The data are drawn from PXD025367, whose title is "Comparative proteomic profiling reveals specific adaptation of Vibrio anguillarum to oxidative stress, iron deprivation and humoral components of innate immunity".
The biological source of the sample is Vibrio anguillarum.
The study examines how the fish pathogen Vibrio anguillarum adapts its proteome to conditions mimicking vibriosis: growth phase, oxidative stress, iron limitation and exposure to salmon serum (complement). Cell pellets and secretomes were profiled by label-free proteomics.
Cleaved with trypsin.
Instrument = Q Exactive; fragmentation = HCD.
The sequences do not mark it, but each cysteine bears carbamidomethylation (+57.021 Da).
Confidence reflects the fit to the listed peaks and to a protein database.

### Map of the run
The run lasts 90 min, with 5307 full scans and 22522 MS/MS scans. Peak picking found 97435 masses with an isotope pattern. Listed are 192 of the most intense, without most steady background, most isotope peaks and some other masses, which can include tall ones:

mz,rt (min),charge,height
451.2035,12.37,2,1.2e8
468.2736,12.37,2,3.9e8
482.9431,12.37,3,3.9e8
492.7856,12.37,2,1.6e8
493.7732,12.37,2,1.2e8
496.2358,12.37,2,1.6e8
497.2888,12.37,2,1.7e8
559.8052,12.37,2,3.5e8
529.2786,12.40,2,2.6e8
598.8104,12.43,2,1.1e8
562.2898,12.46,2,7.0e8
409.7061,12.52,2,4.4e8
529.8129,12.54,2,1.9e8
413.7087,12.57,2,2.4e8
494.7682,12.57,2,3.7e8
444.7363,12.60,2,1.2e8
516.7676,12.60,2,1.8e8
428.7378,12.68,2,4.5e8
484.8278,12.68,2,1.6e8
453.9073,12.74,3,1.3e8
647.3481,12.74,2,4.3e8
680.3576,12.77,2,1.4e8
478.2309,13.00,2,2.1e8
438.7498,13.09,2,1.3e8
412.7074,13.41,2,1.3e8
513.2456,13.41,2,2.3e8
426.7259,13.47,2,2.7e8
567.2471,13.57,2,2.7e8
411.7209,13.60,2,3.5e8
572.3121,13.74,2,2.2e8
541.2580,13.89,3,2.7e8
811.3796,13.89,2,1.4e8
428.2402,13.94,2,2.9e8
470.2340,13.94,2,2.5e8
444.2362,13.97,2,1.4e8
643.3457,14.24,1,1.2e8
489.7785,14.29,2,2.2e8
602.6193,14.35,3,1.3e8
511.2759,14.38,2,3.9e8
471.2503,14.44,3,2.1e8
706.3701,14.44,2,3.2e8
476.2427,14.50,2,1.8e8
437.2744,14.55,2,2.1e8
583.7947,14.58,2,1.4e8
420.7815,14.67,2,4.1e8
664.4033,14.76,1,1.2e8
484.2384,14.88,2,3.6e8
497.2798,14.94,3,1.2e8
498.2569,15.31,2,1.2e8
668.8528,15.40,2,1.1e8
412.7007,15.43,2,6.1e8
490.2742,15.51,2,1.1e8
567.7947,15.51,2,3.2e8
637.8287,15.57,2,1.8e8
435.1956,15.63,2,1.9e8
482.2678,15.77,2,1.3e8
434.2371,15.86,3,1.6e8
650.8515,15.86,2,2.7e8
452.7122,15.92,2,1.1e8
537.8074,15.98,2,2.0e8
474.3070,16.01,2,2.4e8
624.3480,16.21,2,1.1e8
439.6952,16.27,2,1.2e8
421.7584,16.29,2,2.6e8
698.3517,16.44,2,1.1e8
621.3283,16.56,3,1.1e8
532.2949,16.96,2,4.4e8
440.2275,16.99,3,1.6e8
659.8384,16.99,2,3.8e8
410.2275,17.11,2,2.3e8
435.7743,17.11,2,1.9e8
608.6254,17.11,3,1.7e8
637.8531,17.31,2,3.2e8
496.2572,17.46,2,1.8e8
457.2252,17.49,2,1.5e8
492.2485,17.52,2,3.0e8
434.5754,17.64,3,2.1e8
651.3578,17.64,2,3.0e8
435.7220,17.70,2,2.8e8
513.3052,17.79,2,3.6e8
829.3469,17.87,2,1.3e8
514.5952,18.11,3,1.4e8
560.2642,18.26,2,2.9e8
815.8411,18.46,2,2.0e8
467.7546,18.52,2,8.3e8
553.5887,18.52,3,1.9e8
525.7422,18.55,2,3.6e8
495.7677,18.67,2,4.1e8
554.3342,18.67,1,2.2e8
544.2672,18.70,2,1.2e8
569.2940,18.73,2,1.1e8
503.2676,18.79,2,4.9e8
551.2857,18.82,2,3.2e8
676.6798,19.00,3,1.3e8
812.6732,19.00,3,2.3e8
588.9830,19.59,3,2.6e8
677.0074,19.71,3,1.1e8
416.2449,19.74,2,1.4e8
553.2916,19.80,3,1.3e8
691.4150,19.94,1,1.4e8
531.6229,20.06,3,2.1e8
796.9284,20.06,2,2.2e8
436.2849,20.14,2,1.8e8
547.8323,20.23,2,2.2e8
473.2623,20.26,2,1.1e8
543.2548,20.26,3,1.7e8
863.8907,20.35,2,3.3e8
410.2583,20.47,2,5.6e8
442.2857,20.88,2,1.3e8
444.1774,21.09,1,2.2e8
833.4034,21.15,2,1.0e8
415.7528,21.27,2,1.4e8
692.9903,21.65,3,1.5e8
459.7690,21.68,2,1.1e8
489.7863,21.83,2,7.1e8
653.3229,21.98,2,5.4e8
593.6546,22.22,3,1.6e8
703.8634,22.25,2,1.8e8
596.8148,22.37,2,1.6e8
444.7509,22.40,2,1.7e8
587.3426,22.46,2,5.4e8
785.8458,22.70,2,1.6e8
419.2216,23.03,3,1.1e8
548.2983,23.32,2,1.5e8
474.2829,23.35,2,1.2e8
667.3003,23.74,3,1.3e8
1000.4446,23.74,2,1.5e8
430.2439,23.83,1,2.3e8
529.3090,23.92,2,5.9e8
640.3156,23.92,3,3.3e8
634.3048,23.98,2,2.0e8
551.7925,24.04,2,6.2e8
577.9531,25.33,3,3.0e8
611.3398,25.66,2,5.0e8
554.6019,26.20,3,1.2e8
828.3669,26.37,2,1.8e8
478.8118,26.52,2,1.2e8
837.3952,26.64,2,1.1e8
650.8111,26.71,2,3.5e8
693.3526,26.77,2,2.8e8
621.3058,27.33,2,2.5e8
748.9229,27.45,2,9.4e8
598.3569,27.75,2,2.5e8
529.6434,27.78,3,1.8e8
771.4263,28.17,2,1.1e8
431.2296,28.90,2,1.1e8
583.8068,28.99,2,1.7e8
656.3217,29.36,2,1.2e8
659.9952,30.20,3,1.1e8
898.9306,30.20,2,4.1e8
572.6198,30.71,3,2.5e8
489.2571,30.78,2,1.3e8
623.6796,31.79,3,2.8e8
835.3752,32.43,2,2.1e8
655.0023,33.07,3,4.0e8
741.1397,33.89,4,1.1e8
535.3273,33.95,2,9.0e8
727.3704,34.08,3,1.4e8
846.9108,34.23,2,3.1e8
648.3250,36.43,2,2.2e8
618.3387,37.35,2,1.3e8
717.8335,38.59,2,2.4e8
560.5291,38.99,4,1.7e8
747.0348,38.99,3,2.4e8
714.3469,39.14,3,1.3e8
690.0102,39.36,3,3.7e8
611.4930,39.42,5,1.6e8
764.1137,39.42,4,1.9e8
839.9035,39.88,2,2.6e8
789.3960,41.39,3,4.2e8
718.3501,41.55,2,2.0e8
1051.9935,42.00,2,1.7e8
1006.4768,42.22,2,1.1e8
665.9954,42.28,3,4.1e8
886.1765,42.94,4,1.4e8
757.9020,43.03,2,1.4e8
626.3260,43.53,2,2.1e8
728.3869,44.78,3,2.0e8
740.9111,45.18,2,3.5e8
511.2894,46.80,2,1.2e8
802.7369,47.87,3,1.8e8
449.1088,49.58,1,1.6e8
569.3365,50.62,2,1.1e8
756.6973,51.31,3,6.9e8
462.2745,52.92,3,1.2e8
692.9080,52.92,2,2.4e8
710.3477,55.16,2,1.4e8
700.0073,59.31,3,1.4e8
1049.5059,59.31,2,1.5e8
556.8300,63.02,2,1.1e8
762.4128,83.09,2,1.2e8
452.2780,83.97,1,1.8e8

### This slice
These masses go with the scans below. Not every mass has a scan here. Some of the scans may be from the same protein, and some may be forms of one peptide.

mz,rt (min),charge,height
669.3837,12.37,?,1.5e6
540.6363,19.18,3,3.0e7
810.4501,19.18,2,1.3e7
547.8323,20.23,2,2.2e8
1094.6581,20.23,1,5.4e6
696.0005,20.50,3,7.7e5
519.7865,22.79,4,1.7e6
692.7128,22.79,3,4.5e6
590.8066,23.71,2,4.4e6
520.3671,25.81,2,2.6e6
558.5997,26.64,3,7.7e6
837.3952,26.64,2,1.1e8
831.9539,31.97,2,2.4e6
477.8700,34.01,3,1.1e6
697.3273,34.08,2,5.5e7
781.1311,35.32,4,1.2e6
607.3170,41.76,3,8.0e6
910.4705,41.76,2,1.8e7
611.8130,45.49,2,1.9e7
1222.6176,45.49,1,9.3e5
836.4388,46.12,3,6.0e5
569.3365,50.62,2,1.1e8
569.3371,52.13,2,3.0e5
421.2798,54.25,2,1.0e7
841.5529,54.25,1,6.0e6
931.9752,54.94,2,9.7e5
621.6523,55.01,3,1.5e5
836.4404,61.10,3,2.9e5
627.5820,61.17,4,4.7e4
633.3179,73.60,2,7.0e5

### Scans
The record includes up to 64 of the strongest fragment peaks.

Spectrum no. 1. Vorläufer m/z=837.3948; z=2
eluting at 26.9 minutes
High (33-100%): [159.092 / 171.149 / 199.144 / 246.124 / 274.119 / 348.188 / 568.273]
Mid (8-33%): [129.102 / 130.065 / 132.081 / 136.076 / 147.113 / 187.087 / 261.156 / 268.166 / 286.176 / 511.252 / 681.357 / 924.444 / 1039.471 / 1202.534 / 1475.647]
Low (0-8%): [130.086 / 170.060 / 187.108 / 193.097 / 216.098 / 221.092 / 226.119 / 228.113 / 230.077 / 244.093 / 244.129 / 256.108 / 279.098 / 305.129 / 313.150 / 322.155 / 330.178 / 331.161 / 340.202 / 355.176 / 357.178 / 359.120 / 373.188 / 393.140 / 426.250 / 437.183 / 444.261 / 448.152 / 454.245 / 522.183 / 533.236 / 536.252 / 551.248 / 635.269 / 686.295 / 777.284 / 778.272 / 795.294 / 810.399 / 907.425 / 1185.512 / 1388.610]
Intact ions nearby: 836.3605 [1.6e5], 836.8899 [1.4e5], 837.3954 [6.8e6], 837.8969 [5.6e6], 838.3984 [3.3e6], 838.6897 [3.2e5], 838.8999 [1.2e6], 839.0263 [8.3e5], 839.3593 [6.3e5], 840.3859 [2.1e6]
Ranked matches:
- VVSWYDNEIGYSNK [0.99]
Peak identities:
147.113  y1
261.156  y2
348.188  y3
511.252  y4
568.273  y5
681.357  y6
810.399  y7
924.444  y8
1039.471  y9
1202.534  y10
1388.610  y11
1475.647  y12
199.144  b2
286.176  b3
129.102  y1-H2O
130.086  y1-NH3
244.129  y2-NH3
330.178  y3-H2O
331.161  y3-NH3
551.248  y5-NH3
907.425  y8-NH3
1185.512  y10-NH3
686.295  y11-NH3^2
268.166  b3-H2O
454.245  b4-H2O
171.149  a2
187.108  internal VS
193.097  internal GY-CO
216.098  internal NE-CO
221.092  internal GY
230.077  internal DN
244.093  internal NE
246.124  internal SW-CO
256.108  internal SW-H2O
274.119  internal SW
279.098  internal YD
355.176  internal VSW-H2O
357.178  internal NEI
359.120  internal DNE
373.188  internal VSW
393.140  internal YDN
437.183  internal SWY
522.183  internal YDNE
536.252  internal VSWY
136.076  immonium Y
159.092  immonium W

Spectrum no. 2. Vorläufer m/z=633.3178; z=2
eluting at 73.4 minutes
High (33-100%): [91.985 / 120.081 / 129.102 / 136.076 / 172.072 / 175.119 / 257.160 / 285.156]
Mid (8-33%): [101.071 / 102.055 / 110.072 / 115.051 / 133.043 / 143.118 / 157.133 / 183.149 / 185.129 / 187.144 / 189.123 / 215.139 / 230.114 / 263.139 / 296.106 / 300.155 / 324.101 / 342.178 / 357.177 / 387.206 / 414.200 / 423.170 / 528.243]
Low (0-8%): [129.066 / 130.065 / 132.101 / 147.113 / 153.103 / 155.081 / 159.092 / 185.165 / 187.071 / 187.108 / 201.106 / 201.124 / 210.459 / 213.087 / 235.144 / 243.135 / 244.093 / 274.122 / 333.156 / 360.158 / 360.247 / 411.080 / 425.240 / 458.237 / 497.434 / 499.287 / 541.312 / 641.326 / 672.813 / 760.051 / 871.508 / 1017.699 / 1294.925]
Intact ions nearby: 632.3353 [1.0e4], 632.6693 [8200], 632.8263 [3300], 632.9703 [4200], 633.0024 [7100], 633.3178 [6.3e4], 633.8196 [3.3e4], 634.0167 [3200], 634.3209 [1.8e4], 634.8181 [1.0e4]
Ranked matches:
- [Carbamyl]-AGLGGEIICYVA [0.90]
Peak identities:
189.123  y2
115.051  b1
172.072  b2
285.156  b3
342.178  b4
528.243  b6
641.326  b7
257.160  a3
244.093  internal GGE
300.155  internal GEI
357.177  internal LGGE
387.206  internal IIC
423.170  internal CYV
102.055  immonium E
133.043  immonium C(cam)
136.076  immonium Y

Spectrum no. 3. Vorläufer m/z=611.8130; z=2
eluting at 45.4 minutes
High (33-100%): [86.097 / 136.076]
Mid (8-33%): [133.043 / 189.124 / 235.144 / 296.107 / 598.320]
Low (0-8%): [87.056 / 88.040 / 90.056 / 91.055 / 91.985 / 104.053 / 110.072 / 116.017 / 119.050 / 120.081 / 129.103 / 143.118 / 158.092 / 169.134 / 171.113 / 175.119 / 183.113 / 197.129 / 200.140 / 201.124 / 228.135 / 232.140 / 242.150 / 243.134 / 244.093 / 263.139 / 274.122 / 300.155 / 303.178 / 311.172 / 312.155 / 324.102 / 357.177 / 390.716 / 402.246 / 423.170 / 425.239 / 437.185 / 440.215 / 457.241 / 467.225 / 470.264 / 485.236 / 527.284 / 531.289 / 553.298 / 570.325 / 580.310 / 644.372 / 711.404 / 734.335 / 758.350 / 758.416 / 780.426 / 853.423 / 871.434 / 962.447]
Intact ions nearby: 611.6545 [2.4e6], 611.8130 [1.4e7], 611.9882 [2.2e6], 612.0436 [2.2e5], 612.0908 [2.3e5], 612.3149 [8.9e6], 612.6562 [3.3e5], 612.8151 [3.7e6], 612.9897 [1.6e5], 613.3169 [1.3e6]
Compared with scan 2, the neutral mass is about 43.01 Da lighter. The peaks in common include scan 2's y2. Moved by the same mass: scan 2's b3 to 242.150, b6 to 485.236, b7 to 598.320.
Ranked matches:
- AGLGGEIICYVA [0.99]
Peak identities:
90.056  y1
189.124  y2
242.150  b3
485.236  b6
598.320  b7
711.404  b8
871.434  b9
171.113  y2-H2O
467.225  b6-H2O
580.310  b7-H2O
853.423  b9-H2O
457.241  a6
570.325  a7
228.135  internal GLG
235.144  internal YV-CO
243.134  internal EI
244.093  internal GGE
263.139  internal YV
274.122  internal IC
296.107  internal CY-CO
300.155  internal GEI
324.102  internal CY
357.177  internal LGGE
423.170  internal CYV
437.185  internal ICY
86.097  immonium L/I
133.043  immonium C(cam)
136.076  immonium Y
Apparently also in the isolation window: DLKDFDLDINLEVAGR, charge 3, m/z 611.65; its peaks: y1 175.119, y2 232.140, y3 303.178, y4 402.246, y5 531.289, y6 644.372, b6 734.335, y7 758.416, b8 962.447

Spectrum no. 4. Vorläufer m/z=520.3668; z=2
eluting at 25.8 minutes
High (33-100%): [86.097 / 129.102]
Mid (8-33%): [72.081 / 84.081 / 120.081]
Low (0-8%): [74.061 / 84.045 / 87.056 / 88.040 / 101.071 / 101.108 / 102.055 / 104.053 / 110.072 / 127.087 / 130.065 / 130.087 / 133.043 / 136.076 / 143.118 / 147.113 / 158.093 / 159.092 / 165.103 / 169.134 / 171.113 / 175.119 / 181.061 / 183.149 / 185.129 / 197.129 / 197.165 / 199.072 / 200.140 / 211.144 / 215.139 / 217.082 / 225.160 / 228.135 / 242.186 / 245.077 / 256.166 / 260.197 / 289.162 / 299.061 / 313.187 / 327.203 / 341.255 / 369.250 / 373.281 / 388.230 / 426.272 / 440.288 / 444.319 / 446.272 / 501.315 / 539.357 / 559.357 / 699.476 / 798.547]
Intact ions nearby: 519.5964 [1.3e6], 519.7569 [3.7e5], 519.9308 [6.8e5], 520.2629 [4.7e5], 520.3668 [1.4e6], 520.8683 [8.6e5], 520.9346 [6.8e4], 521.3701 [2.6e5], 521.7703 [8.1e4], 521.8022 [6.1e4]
Ranked matches:
- LKVAIAALLK [0.99]
Peak identities:
147.113  y1
260.197  y2
373.281  y3
444.319  y4
699.476  y7
798.547  y8
242.186  b2
341.255  b3
129.102  y1-H2O
130.087  y1-NH3
225.160  b2-NH3
256.166  internal AIA
327.203  internal AIAA
369.250  internal IAAL
72.081  immonium V
84.081  immonium K-NH3
86.097  immonium L/I
101.108  immonium K

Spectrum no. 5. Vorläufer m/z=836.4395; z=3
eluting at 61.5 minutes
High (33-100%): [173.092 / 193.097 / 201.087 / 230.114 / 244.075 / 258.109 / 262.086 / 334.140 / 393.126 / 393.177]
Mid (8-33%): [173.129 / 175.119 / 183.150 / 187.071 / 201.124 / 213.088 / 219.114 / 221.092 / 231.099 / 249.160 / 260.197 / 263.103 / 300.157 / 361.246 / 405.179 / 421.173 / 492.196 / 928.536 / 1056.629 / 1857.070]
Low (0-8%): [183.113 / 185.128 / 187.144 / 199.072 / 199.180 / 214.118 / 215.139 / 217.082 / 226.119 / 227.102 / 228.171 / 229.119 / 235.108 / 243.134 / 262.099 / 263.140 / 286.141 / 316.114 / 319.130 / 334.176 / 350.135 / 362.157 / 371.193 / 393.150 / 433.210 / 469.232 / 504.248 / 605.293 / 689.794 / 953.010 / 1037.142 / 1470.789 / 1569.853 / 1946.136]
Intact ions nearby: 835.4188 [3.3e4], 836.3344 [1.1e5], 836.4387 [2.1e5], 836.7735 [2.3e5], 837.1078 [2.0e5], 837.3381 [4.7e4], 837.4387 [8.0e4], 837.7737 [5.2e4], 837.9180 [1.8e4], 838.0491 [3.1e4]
Ranked matches:
- AEGYIADFAVEGEVKPELEVTLK [0.90]
Peak identities:
260.197  y2
361.246  y3
928.536  y8
1056.629  y9
201.087  b2
258.109  b3
421.173  b4
605.293  b6
173.092  a2
230.114  a3
393.177  a4
286.141  internal VEG
300.157  internal IAD
316.114  internal EGE
334.140  internal ADF
334.176  internal GYI
350.135  internal EGY
405.179  internal ADFA
433.210  internal DFAV
469.232  internal PELE

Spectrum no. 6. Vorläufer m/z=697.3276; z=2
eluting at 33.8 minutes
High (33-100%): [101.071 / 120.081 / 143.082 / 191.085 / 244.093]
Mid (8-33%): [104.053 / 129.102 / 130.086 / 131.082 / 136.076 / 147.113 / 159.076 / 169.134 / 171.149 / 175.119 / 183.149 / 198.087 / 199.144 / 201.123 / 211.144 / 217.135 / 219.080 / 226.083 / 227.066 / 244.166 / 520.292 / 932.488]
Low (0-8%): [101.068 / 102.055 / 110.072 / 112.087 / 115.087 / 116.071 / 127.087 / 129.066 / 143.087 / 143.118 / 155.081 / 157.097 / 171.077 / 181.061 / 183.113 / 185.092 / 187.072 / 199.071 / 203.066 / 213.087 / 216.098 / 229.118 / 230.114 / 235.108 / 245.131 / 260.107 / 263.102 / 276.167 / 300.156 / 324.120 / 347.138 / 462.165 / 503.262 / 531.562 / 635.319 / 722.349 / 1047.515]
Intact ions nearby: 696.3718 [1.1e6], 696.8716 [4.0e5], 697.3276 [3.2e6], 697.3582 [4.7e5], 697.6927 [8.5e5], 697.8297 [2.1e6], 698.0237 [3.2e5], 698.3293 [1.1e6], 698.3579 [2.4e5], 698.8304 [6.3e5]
Ranked matches:
- SMQDPISDMLTR [0.99]
Peak identities:
175.119  y1
276.167  y2
520.292  y4
635.319  y5
722.349  y6
932.488  y8
1047.515  y9
219.080  b2
347.138  b3
462.165  b4
503.262  y4-NH3
191.085  a2
101.071  immonium Q
104.053  immonium M
112.087  immonium R-NH3

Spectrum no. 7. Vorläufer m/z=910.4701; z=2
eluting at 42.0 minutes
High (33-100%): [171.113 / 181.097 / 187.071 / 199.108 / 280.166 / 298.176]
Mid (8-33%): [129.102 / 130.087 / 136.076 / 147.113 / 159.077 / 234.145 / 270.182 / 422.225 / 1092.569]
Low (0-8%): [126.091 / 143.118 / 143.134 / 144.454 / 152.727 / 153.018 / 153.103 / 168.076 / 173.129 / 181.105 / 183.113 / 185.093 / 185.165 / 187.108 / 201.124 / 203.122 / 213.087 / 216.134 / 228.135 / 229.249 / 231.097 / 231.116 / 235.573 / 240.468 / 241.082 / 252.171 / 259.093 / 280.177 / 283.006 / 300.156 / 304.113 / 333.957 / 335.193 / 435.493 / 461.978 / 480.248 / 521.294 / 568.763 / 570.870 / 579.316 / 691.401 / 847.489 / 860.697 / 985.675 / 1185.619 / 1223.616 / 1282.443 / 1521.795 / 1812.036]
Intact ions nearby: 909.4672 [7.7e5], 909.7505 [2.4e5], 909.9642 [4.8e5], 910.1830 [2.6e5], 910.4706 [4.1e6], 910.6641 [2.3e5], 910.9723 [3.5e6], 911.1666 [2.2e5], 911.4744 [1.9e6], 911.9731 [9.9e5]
Ranked matches:
- DALPTVMGGMGVAVVSTSK [0.99]
Peak identities:
147.113  y1
234.145  y2
335.193  y3
422.225  y4
521.294  y5
691.401  y7
847.489  y9
1092.569  y12
1223.616  y13
187.071  b2
300.156  b3
129.102  y1-H2O
130.087  y1-NH3
216.134  y2-H2O
480.248  b5-H2O
579.316  b6-H2O
159.077  a2
228.135  internal GVA
270.182  internal VAV
280.166  internal PTV-H2O
298.176  internal PTV

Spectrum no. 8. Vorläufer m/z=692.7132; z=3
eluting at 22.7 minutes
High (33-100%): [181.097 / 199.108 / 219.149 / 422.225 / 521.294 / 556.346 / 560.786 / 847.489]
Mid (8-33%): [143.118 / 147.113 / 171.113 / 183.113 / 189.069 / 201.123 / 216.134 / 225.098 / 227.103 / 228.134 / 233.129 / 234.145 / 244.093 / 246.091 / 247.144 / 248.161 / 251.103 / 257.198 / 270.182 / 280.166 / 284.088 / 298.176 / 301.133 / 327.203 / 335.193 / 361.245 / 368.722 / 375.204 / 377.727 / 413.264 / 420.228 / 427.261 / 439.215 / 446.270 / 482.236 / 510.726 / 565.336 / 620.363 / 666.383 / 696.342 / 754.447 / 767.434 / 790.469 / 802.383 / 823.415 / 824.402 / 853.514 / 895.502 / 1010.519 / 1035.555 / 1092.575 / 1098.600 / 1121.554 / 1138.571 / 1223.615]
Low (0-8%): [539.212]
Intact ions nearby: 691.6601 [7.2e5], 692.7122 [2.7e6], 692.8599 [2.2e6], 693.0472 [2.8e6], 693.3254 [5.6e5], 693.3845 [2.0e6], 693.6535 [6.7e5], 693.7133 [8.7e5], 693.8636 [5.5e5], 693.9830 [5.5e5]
Relative to scan 7, this peptide measures about 256.19 Da heavier. Shared peaks include scan 7's y1, y2, y3, y4, y5, y9, y12 and y13. Moved by the same mass: that scan's b3 to 556.346 (b5 here).
Ranked matches:
- KKDALPTVMGGMGVAVVSTSK [0.99]
Peak identities:
147.113  y1
234.145  y2
335.193  y3
422.225  y4
521.294  y5
620.363  y6
790.469  y8
847.489  y9
1035.555  y11
1092.575  y12
1223.615  y13
257.198  b2
556.346  b5
327.203  b6^2
754.447  b7
377.727  b7^2
853.514  b8
427.261  b8^2
1098.600  b11
216.134  y2-H2O
368.722  b7-H2O^2
228.134  internal GVA
246.091  internal MGG
270.182  internal VAV
280.166  internal PTV-H2O
298.176  internal PTV

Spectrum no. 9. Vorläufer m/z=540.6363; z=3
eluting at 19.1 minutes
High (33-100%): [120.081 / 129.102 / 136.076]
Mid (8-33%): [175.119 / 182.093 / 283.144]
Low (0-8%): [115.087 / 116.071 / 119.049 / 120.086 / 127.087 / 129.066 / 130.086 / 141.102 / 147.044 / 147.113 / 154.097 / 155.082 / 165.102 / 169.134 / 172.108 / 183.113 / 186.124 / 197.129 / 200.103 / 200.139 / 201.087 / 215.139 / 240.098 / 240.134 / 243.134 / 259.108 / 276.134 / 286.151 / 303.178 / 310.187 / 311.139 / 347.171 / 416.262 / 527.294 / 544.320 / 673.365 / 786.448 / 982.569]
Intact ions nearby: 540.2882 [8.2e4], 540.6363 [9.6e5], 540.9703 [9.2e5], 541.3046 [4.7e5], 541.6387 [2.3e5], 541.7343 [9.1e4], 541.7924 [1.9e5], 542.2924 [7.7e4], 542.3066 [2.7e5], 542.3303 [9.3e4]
Ranked matches:
- YFQAKPVIEQIQR [0.99]
Peak identities:
175.119  y1
303.178  y2
416.262  y3
544.320  y4
673.365  y5
786.448  y6
982.569  y8
311.139  b2
286.151  y2-NH3
527.294  y4-NH3
283.144  a2
169.134  internal PV-CO
172.108  internal QA-CO
197.129  internal PV
200.103  internal QA
200.139  internal AK
215.139  internal IE-CO
243.134  internal IE
276.134  internal FQ
347.171  internal FQA
120.081  immonium F
136.076  immonium Y

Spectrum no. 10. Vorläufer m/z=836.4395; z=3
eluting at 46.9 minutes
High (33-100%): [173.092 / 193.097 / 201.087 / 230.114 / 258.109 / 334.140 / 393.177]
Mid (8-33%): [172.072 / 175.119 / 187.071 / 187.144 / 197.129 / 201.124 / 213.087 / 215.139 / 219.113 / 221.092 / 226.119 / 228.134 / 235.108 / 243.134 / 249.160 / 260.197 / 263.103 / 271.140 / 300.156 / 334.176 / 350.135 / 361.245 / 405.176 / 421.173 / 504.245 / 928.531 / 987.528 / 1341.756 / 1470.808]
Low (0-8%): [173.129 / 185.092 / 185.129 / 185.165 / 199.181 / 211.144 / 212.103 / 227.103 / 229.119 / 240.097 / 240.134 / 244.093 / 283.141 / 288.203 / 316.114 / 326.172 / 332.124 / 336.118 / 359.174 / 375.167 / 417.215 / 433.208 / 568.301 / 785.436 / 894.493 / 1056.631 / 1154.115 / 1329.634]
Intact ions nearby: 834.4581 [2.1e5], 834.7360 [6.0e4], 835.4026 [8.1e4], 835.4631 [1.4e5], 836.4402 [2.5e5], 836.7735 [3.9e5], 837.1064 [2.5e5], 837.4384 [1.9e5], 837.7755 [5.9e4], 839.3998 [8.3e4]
The same precursor as scan 5, but 15 min earlier. The peaks in common include that scan's b2, b3, b4, y2, y3, y8 and y9.
Ranked matches:
- AEGYIADFAVEGEVKPELEVTLK [0.99]
Peak identities:
260.197  y2
361.245  y3
928.531  y8
1056.631  y9
1341.756  y12
1470.808  y13
785.436  y14^2
894.493  y16^2
987.528  y18^2
1154.115  y21^2
201.087  b2
258.109  b3
421.173  b4
240.097  b3-H2O
173.092  a2
230.114  a3
393.177  a4
173.129  internal VT-CO
185.129  internal IA
187.071  internal EG
187.144  internal TL-CO
193.097  internal GY-CO
197.129  internal TL-H2O
201.124  internal VT
215.139  internal TL
219.113  internal FA
221.092  internal GY
227.103  internal PE
229.119  internal VE
235.108  internal DF-CO
243.134  internal EL
263.103  internal DF
300.156  internal IAD
316.114  internal EGE
332.124  internal EGY-H2O
334.140  internal ADF
334.176  internal GYI
350.135  internal EGY
405.176  internal ADFA
433.208  internal DFAV
568.301  internal PELEV

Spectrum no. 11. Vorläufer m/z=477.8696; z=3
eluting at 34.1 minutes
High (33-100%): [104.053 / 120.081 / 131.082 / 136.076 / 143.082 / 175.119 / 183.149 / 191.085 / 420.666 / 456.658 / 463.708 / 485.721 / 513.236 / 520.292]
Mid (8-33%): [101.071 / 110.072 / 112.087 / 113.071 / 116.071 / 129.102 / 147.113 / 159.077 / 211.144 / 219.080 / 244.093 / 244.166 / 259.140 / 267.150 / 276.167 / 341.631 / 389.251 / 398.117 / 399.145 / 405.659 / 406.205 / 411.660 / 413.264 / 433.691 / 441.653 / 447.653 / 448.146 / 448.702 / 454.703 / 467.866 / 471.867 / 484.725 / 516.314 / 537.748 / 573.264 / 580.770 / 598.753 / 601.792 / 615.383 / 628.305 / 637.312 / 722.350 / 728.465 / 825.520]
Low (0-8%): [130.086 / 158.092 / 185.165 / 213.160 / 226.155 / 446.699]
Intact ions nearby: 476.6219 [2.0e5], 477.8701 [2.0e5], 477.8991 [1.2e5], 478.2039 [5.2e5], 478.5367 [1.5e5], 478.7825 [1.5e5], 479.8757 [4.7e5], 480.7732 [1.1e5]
Relative to scan 6, this peptide measures about 37.95 Da heavier. Shared peaks include that scan's b2, y1, y2, y4 and y6.
Ranked matches:
- SMQDPISDMLTR with a calcium ion in place of two protons (+37.947 Da); the site is not settled [0.90]
Peak identities:
175.119  y1
276.167  y2
389.251  y3
520.292  y4
722.350  y6
219.080  b2
158.092  y1-NH3
259.140  y2-NH3
598.753  y10-NH3^2
191.085  a2
471.867  prec-H2O^3
101.071  immonium Q
104.053  immonium M
112.087  immonium R-NH3

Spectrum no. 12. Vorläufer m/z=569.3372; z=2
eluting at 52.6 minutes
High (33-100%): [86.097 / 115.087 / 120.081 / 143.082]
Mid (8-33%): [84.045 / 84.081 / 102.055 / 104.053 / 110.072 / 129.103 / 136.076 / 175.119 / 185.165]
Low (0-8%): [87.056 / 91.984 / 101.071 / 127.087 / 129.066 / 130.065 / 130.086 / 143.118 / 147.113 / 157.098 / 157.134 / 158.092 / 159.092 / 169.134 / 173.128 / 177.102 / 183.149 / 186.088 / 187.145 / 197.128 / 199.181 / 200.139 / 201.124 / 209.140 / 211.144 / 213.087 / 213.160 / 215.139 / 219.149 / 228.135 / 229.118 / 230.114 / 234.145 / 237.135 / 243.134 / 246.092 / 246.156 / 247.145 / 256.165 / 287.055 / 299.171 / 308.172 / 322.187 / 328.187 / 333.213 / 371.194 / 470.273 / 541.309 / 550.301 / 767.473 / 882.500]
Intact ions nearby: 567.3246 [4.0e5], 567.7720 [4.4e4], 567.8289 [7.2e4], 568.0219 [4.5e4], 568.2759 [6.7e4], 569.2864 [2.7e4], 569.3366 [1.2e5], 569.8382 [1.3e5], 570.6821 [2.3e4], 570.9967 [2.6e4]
Ranked matches:
- [Carbamyl]-VLDLIAHVSK [0.90]
Peak identities:
147.113  y1
234.145  y2
333.213  y3
470.273  y4
541.309  y5
767.473  y7
882.500  y8
143.082  b1
256.165  b2
371.194  b3
129.103  y1-H2O
130.086  y1-NH3
115.087  a1
201.124  internal LD-CO
209.140  internal HV-CO
229.118  internal LD
237.135  internal HV
308.172  internal AHV
322.187  internal IAH
84.081  immonium K-NH3
86.097  immonium L/I
110.072  immonium H

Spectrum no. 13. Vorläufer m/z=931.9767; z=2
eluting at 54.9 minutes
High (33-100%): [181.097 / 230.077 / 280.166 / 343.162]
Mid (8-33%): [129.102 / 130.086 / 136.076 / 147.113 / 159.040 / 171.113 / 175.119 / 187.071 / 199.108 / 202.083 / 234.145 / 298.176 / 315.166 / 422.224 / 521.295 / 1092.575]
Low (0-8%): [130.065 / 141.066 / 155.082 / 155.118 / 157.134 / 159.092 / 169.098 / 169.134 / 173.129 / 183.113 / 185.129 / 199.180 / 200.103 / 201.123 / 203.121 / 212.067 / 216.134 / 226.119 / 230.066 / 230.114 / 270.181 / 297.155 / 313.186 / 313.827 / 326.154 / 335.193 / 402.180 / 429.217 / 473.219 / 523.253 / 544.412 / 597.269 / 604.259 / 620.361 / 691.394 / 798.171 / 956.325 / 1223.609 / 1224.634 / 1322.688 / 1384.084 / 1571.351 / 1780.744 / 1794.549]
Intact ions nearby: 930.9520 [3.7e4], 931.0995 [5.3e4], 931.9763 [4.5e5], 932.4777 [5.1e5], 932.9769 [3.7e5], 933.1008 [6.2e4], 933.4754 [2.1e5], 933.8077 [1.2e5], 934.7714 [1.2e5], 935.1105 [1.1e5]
Against scan 7, this peptide measures about 43.01 Da heavier. Recurring here: scan 7's y1, y2, y3, y4, y5, y7, y12 and y13. Shifted by that mass: scan 7's b2 to 230.077, b3 to 343.162.
Ranked matches:
- [Carbamyl]-DALPTVMGGMGVAVVSTSK [0.90]
Peak identities:
147.113  y1
234.145  y2
335.193  y3
422.224  y4
521.295  y5
620.361  y6
691.394  y7
1092.575  y12
1223.609  y13
1322.688  y14
159.040  b1
230.077  b2
343.162  b3
129.102  y1-H2O
130.086  y1-NH3
216.134  y2-H2O
212.067  b2-H2O
523.253  b5-H2O
202.083  a2
315.166  a3
157.134  internal AL-CO
171.113  internal VA
173.129  internal TV-CO
181.097  internal PT-H2O
183.113  internal TV-H2O
185.129  internal AL
199.108  internal PT
201.123  internal TV
270.181  internal VAV
280.166  internal PTV-H2O
298.176  internal PTV
429.217  internal PTVM

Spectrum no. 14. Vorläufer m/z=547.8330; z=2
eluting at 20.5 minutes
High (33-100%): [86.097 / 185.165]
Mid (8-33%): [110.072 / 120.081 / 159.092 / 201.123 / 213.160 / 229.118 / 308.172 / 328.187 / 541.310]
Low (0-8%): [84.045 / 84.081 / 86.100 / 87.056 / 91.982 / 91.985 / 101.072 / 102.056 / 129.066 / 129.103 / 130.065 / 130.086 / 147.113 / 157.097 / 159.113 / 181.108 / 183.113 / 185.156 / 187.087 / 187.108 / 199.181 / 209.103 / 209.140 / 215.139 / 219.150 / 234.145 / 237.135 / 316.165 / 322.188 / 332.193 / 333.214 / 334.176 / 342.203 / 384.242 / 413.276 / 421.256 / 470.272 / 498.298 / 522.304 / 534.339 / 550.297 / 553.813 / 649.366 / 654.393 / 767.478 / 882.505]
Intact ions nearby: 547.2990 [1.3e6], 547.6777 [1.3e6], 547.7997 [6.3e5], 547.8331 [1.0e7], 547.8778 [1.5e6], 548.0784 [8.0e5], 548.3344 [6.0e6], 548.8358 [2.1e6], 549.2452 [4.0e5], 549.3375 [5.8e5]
Compared with scan 12, the neutral mass is about 43.01 Da lighter. Shared peaks include that scan's y1, y2, y3, y4, y5, y7 and y8. Shifted by that mass: scan 12's b2 to 213.160, b3 to 328.187.
Ranked matches:
- VLDLIAHVSK [0.99]
Peak identities:
147.113  y1
234.145  y2
333.214  y3
470.272  y4
541.310  y5
654.393  y6
767.478  y7
384.242  y7^2
882.505  y8
498.298  y9^2
213.160  b2
328.187  b3
129.103  y1-H2O
130.086  y1-NH3
185.165  a2
159.113  internal VS-CO
181.108  internal AH-CO
187.108  internal VS
201.123  internal LD-CO
209.103  internal AH
209.140  internal HV-CO
229.118  internal LD
237.135  internal HV
308.172  internal AHV
322.188  internal IAH
342.203  internal LDL
421.256  internal IAHV
84.081  immonium K-NH3
86.097  immonium L/I
110.072  immonium H

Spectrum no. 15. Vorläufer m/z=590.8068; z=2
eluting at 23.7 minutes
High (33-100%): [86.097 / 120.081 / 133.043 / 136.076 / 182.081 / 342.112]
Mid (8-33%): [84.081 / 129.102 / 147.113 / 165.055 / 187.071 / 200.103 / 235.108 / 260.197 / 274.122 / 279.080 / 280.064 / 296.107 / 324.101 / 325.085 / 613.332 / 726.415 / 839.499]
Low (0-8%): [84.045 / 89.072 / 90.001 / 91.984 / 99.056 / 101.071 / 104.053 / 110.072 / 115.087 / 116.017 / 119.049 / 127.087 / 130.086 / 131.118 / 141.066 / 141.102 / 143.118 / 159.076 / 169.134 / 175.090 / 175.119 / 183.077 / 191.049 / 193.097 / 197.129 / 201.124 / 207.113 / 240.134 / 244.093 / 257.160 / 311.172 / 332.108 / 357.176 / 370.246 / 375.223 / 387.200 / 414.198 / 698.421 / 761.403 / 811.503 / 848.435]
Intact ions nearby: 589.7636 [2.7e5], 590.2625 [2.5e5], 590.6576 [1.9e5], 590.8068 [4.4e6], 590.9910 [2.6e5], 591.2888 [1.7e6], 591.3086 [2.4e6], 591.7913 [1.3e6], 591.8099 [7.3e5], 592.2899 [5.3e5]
Ranked matches:
- KAGLGGEIICY [0.99]
Peak identities:
182.081  y1
342.112  y2
257.160  b3
370.246  b4
613.332  b7
726.415  b8
839.499  b9
324.101  y2-H2O
240.134  b3-NH3
698.421  a8
811.503  a9
244.093  internal GGE
357.176  internal LGGE
84.045  immonium E-H2O
84.081  immonium K-NH3
86.097  immonium L/I
133.043  immonium C(cam)
136.076  immonium Y

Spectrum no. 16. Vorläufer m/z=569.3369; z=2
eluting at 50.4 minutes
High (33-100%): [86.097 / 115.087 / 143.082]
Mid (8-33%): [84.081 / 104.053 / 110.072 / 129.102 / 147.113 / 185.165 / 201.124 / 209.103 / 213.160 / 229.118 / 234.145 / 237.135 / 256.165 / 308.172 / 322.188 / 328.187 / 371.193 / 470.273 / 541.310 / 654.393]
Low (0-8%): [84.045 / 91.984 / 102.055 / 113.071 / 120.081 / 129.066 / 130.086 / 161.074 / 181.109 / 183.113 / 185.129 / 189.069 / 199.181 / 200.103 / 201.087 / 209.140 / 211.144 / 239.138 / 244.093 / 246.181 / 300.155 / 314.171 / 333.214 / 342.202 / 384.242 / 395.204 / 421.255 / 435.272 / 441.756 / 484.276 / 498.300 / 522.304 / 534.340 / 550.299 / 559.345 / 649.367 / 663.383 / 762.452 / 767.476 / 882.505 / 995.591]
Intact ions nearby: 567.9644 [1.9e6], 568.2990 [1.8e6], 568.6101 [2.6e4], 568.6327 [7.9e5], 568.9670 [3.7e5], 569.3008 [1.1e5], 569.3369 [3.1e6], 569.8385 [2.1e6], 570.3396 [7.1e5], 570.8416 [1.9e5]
Same precursor as scan 12, but 2 min earlier. Recurring here: scan 12's b3, y1, y2, y3, y4, y5, y7 and y8.
Ranked matches:
- [Carbamyl]-VLDLIAHVSK [0.85]
Peak identities:
147.113  y1
234.145  y2
333.214  y3
470.273  y4
541.310  y5
654.393  y6
767.476  y7
384.242  y7^2
882.505  y8
441.756  y8^2
995.591  y9
498.300  y9^2
143.082  b1
256.165  b2
371.193  b3
484.276  b4
129.102  y1-H2O
130.086  y1-NH3
115.087  a1
181.109  internal AH-CO
185.129  internal IA
201.124  internal LD-CO
209.103  internal AH
209.140  internal HV-CO
229.118  internal LD
237.135  internal HV
308.172  internal AHV
322.188  internal IAH
342.202  internal LDL
395.204  internal AHVS
421.255  internal IAHV
435.272  internal LIAH
84.081  immonium K-NH3
86.097  immonium L/I
110.072  immonium H

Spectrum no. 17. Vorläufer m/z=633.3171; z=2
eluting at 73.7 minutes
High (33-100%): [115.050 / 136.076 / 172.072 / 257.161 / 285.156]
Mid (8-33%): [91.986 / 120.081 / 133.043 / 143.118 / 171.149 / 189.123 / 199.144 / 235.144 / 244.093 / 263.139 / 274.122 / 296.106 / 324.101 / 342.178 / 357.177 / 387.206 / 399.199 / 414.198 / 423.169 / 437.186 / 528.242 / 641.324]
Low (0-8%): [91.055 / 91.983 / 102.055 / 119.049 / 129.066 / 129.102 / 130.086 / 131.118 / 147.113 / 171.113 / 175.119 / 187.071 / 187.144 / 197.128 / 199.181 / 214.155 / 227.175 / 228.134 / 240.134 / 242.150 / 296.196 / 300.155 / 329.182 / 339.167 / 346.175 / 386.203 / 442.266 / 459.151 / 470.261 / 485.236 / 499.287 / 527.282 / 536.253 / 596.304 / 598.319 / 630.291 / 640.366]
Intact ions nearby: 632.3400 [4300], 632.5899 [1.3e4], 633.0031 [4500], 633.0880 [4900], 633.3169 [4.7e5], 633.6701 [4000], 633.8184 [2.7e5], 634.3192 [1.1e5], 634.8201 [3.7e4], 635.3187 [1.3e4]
Same precursor as scan 2 and at about the same time. The peaks in common include that scan's b1, b2, b3, b4, b6, b7 and y2.
Ranked matches:
- [Carbamyl]-AGLGGEIICYVA [0.90]
Peak identities:
189.123  y2
115.050  b1
172.072  b2
285.156  b3
342.178  b4
399.199  b5
528.242  b6
641.324  b7
171.113  y2-H2O
257.161  a3
187.071  internal GE
199.181  internal II-CO
227.175  internal II
228.134  internal GLG
235.144  internal YV-CO
244.093  internal GGE
263.139  internal YV
274.122  internal IC
296.106  internal CY-CO
300.155  internal GEI
324.101  internal CY
357.177  internal LGGE
387.206  internal IIC
423.169  internal CYV
437.186  internal ICY
536.253  internal ICYV
102.055  immonium E
133.043  immonium C(cam)
136.076  immonium Y

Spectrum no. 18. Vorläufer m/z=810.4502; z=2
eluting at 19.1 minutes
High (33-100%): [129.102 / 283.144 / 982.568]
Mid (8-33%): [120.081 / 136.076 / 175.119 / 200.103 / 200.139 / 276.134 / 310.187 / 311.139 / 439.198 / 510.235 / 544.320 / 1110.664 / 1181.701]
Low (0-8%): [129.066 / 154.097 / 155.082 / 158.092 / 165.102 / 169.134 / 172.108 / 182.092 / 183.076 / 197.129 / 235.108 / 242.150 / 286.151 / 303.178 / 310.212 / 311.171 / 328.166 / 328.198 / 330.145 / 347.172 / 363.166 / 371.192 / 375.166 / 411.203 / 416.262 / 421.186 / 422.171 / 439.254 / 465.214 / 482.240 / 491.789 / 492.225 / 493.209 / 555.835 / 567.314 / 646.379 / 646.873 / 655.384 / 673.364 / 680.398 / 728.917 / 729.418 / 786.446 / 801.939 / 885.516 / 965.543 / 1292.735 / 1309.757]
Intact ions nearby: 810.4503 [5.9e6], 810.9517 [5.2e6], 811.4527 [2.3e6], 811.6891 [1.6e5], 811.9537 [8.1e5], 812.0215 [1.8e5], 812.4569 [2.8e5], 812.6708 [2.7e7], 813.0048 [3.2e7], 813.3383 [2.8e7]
The same neutral mass as scan 9, at another charge and at about the same time. The peaks in common include scan 9's b2, y1, y2, y3, y4, y5, y6 and y8.
Ranked matches:
- YFQAKPVIEQIQR [0.99]
Peak identities:
175.119  y1
303.178  y2
416.262  y3
544.320  y4
673.364  y5
786.446  y6
885.516  y7
982.568  y8
491.789  y8^2
1110.664  y9
555.835  y9^2
1181.701  y10
1309.757  y11
655.384  y11^2
728.917  y12^2
311.139  b2
439.198  b3
510.235  b4
158.092  y1-NH3
286.151  y2-NH3
965.543  y8-NH3
1292.735  y11-NH3
646.379  y11-H2O^2
646.873  y11-NH3^2
421.186  b3-H2O
422.171  b3-NH3
492.225  b4-H2O
493.209  b4-NH3
283.144  a2
411.203  a3
482.240  a4
801.939  prec-NH3^2
169.134  internal PV-CO
172.108  internal QA-CO
197.129  internal PV
200.103  internal QA
200.139  internal AK
242.150  internal QI
276.134  internal FQ
310.212  internal PVI
328.198  internal QAK
347.172  internal FQA
371.192  internal IEQ
439.254  internal PVIE
567.314  internal PVIEQ
680.398  internal PVIEQI
120.081  immonium F
136.076  immonium Y
729.418  y12^2 13C

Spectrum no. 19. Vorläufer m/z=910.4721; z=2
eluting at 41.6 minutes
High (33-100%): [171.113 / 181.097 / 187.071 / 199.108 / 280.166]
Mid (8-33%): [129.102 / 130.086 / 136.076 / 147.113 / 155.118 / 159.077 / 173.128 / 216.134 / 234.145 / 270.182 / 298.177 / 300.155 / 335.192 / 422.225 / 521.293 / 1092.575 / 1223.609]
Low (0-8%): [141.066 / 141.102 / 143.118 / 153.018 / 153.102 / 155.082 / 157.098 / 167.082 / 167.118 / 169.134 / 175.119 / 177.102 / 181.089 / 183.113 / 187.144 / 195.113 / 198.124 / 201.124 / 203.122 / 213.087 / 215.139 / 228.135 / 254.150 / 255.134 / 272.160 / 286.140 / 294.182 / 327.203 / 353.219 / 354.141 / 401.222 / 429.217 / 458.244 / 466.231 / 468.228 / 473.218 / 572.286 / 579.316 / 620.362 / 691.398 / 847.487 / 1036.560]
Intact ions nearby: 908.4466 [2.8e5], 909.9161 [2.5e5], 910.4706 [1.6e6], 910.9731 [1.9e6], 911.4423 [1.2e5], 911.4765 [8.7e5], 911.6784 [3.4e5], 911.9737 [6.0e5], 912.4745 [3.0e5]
Same precursor as scan 7 and at about the same time. Shared peaks include scan 7's y2, y3, y4, y5, y7, y9, y12 and y13.
Ranked matches:
- DALPTVMGGMGVAVVSTSK [0.99]
Peak identities:
147.113  y1
234.145  y2
335.192  y3
422.225  y4
521.293  y5
620.362  y6
691.398  y7
847.487  y9
1092.575  y12
1223.609  y13
187.071  b2
300.155  b3
129.102  y1-H2O
130.086  y1-NH3
216.134  y2-H2O
579.316  b6-H2O
159.077  a2
272.160  a3
228.135  internal GVA
270.182  internal VAV
280.166  internal PTV-H2O
298.177  internal PTV
327.203  internal GVAV
429.217  internal PTVM

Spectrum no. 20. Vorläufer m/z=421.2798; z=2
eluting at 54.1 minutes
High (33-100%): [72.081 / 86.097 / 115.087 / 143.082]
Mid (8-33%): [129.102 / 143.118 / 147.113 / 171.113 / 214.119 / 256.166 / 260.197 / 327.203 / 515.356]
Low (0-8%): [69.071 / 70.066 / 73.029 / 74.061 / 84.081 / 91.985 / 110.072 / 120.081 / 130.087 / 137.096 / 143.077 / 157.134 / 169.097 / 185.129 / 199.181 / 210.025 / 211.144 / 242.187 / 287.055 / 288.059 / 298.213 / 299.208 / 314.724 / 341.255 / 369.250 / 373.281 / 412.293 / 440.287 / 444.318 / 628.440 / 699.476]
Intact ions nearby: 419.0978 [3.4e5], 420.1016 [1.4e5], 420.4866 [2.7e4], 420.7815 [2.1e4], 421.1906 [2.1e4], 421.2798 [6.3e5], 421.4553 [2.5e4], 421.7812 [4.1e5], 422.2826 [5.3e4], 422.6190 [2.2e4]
Relative to scan 4, the neutral mass is about 198.17 Da lighter. Shared peaks include that scan's y1, y2, y3, y4 and y7. Moved by the same mass: that scan's b3 to 143.082 (b1 here).
Ranked matches:
- [Carbamyl]-VAIAALLK [0.90]
Peak identities:
147.113  y1
260.197  y2
373.281  y3
444.318  y4
515.356  y5
628.440  y6
314.724  y6^2
699.476  y7
143.082  b1
214.119  b2
327.203  b3
129.102  y1-H2O
130.087  y1-NH3
242.187  y2-H2O
115.087  a1
299.208  a3
157.134  internal AI-CO
185.129  internal AI
256.166  internal AIA
298.213  internal ALL
369.250  internal IAAL
72.081  immonium V
84.081  immonium K-NH3
86.097  immonium L/I

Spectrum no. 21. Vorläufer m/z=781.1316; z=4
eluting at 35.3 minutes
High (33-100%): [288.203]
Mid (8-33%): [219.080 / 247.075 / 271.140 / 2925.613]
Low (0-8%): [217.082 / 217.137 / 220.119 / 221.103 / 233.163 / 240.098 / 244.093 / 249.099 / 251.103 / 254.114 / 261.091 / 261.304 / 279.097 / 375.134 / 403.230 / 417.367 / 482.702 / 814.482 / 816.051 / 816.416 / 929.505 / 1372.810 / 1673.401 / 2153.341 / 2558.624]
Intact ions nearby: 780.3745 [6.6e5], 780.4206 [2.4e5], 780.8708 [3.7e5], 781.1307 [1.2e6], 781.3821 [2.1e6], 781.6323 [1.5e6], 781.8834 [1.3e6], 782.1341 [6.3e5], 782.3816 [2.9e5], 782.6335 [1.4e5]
Ranked matches:
- MDQFQHINAQAAQALMEQHDAQLVDIR [0.60]
Peak identities:
288.203  y2
403.230  y3
814.482  y7
929.505  y8
247.075  b2
375.134  b3
219.080  a2
244.093  internal DQ
261.091  internal ME
271.140  internal AQA

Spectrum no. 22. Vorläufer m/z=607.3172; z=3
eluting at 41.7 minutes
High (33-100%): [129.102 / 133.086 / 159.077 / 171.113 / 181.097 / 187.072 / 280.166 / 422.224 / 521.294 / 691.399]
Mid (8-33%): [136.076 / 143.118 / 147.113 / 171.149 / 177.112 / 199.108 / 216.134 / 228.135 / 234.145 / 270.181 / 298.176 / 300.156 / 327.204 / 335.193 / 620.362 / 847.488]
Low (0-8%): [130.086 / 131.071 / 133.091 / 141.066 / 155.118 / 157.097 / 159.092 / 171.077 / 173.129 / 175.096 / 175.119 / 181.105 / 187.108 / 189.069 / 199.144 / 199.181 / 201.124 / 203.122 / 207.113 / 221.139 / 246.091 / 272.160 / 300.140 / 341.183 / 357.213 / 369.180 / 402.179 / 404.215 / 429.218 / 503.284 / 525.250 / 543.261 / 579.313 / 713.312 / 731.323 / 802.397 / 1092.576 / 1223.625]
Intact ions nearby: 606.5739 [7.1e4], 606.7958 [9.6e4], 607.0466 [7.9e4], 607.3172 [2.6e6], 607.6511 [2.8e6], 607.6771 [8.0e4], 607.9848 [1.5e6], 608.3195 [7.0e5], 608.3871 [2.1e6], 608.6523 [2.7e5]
The same neutral mass as scan 19, at another charge and at about the same time. Recurring here: that scan's y3, y4, y5, y6, y7, y9, y12 and y13.
Ranked matches:
- DALPTVMGGMGVAVVSTSK [0.99]
Peak identities:
147.113  y1
234.145  y2
335.193  y3
422.224  y4
521.294  y5
620.362  y6
691.399  y7
847.488  y9
1092.576  y12
1223.625  y13
187.072  b2
300.156  b3
129.102  y1-H2O
130.086  y1-NH3
216.134  y2-H2O
404.215  y4-H2O
503.284  y5-H2O
579.313  b6-H2O
159.077  a2
272.160  a3
143.118  internal VA-CO
157.097  internal GV
171.113  internal VA
171.149  internal VV-CO
173.129  internal TV-CO
181.097  internal PT-H2O
187.108  internal VS
189.069  internal MG
199.108  internal PT
199.144  internal VV
201.124  internal TV
228.135  internal GVA
246.091  internal MGG
270.181  internal VAV
280.166  internal PTV-H2O
298.176  internal PTV
327.204  internal GVAV
357.213  internal AVVS
429.218  internal PTVM
543.261  internal PTVMGG

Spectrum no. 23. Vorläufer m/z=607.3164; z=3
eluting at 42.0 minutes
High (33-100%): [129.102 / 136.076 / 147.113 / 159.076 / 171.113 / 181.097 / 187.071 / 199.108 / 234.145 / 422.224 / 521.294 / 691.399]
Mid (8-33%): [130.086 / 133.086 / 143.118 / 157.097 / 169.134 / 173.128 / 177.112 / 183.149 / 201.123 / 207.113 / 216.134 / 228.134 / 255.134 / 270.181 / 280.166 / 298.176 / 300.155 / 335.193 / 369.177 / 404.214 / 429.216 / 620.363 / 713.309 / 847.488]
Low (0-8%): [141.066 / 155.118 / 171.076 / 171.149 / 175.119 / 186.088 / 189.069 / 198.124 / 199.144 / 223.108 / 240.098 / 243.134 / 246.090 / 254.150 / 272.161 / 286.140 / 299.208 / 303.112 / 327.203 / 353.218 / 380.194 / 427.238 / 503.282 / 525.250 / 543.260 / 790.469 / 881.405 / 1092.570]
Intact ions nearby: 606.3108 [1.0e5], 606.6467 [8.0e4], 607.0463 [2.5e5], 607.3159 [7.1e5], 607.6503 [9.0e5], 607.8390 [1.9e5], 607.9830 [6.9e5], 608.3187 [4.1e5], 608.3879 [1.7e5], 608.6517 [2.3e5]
Same neutral mass as scan 7, at another charge and at about the same time. Shared peaks include that scan's y1, y2, y3, y4, y5, y7, y9 and y12.
Ranked matches:
- DALPTVMGGMGVAVVSTSK [0.99]
Peak identities:
147.113  y1
234.145  y2
335.193  y3
422.224  y4
521.294  y5
620.363  y6
691.399  y7
790.469  y8
847.488  y9
1092.570  y12
187.071  b2
300.155  b3
129.102  y1-H2O
130.086  y1-NH3
216.134  y2-H2O
404.214  y4-H2O
503.282  y5-H2O
159.076  a2
272.161  a3
143.118  internal VA-CO
157.097  internal GV
171.113  internal VA
171.149  internal VV-CO
173.128  internal TV-CO
181.097  internal PT-H2O
189.069  internal MG
199.108  internal PT
199.144  internal VV
201.123  internal TV
228.134  internal GVA
246.090  internal MGG
270.181  internal VAV
280.166  internal PTV-H2O
298.176  internal PTV
303.112  internal GGMG
327.203  internal GVAV
429.216  internal PTVM
543.260  internal PTVMGG

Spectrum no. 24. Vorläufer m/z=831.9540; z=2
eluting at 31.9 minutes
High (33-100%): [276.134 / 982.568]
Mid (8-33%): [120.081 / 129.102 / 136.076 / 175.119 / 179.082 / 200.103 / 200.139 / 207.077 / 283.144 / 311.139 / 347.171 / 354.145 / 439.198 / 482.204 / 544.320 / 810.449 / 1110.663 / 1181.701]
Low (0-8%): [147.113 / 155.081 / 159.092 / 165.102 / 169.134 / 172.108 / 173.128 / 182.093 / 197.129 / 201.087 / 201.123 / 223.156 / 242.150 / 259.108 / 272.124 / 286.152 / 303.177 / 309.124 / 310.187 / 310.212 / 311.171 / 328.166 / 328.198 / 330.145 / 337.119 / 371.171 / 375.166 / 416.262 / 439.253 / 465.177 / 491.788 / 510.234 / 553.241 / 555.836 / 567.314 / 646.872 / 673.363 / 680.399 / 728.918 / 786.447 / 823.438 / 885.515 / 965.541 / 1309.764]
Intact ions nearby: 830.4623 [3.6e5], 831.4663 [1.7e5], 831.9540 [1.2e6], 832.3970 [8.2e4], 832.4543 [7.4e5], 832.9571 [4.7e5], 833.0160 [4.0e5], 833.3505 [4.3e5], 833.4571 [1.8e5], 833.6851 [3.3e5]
Relative to scan 9, the neutral mass is about 43.01 Da heavier. Recurring here: that scan's y1, y2, y3, y4, y5, y6 and y8. Moved by the same mass: that scan's b2 to 354.145.
Ranked matches:
- [Carbamyl]-YFQAKPVIEQIQR [0.90]
Peak identities:
175.119  y1
303.177  y2
416.262  y3
544.320  y4
673.363  y5
786.447  y6
885.515  y7
982.568  y8
491.788  y8^2
1110.663  y9
555.836  y9^2
1181.701  y10
1309.764  y11
728.918  y12^2
207.077  b1
354.145  b2
482.204  b3
553.241  b4
286.152  y2-NH3
965.541  y8-NH3
646.872  y11-NH3^2
465.177  b3-NH3
179.082  a1
823.438  prec-NH3^2
169.134  internal PV-CO
172.108  internal QA-CO
197.129  internal PV
200.103  internal QA
200.139  internal AK
242.150  internal QI
276.134  internal FQ
310.212  internal PVI
328.198  internal QAK
347.171  internal FQA
439.253  internal PVIE
567.314  internal PVIEQ
680.399  internal PVIEQI
120.081  immonium F
136.076  immonium Y

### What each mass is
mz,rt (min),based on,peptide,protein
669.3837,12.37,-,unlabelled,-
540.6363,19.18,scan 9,YFQAKPVIEQIQR,rpsH
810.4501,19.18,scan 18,YFQAKPVIEQIQR,rpsH
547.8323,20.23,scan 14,VLDLIAHVSK,gapA
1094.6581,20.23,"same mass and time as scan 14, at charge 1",VLDLIAHVSK,gapA
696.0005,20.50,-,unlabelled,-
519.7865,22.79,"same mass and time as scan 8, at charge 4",KKDALPTVMGGMGVAVVSTSK,rpsH
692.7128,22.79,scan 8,KKDALPTVMGGMGVAVVSTSK,rpsH
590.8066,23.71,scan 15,KAGLGGEIICY,rpsH
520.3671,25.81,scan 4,LKVAIAALLK,rpsH
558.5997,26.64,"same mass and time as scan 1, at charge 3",VVSWYDNEIGYSNK,gapA
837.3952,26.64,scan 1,VVSWYDNEIGYSNK,gapA
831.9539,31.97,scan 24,[Carbamyl]-YFQAKPVIEQIQR,rpsH
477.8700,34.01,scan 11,"SMQDPISDMLTR plus a calcium ion in place of two protons (+37.947 Da), site not determined",rpsH
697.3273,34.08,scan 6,SMQDPISDMLTR,rpsH
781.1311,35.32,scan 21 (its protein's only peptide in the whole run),MDQFQHINAQAAQALMEQHDAQLVDIR (uncertain),"glpE, if the peptide is right (rests on one peptide)"
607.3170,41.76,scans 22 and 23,DALPTVMGGMGVAVVSTSK,rpsH
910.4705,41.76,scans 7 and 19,DALPTVMGGMGVAVVSTSK,rpsH
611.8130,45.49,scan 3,AGLGGEIICYVA,rpsH
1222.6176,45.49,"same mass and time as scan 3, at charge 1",AGLGGEIICYVA,rpsH
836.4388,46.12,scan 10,AEGYIADFAVEGEVKPELEVTLK,rpsH
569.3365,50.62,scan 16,[Carbamyl]-VLDLIAHVSK,gapA
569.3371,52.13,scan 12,[Carbamyl]-VLDLIAHVSK,gapA
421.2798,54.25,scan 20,[Carbamyl]-VAIAALLK,rpsH
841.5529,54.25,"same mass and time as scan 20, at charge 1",[Carbamyl]-VAIAALLK,rpsH
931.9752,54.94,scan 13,[Carbamyl]-DALPTVMGGMGVAVVSTSK,rpsH
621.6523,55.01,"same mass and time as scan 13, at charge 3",[Carbamyl]-DALPTVMGGMGVAVVSTSK,rpsH
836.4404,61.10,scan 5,AEGYIADFAVEGEVKPELEVTLK,rpsH
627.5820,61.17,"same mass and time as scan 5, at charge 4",AEGYIADFAVEGEVKPELEVTLK,rpsH
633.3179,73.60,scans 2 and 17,[Carbamyl]-AGLGGEIICYVA,rpsH

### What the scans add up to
- Scans 1, 12, 14 and 16: 2 peptides of Glyceraldehyde-3-phosphate dehydrogenase (gapA, G9BXQ4). These scans cover residues 308-331 of its 331 residues.
- Scans 2, 3, 4, 5, 6, 7, 8, 9, 10, 11, 13, 15, 17, 18, 19, 20, 22, 23 and 24: 9 peptides of Small ribosomal subunit protein uS8 (rpsH, A0A191W6K9). These scans cover residues 2-13, 32-77, 88-108 and 118-130 of its 130 residues.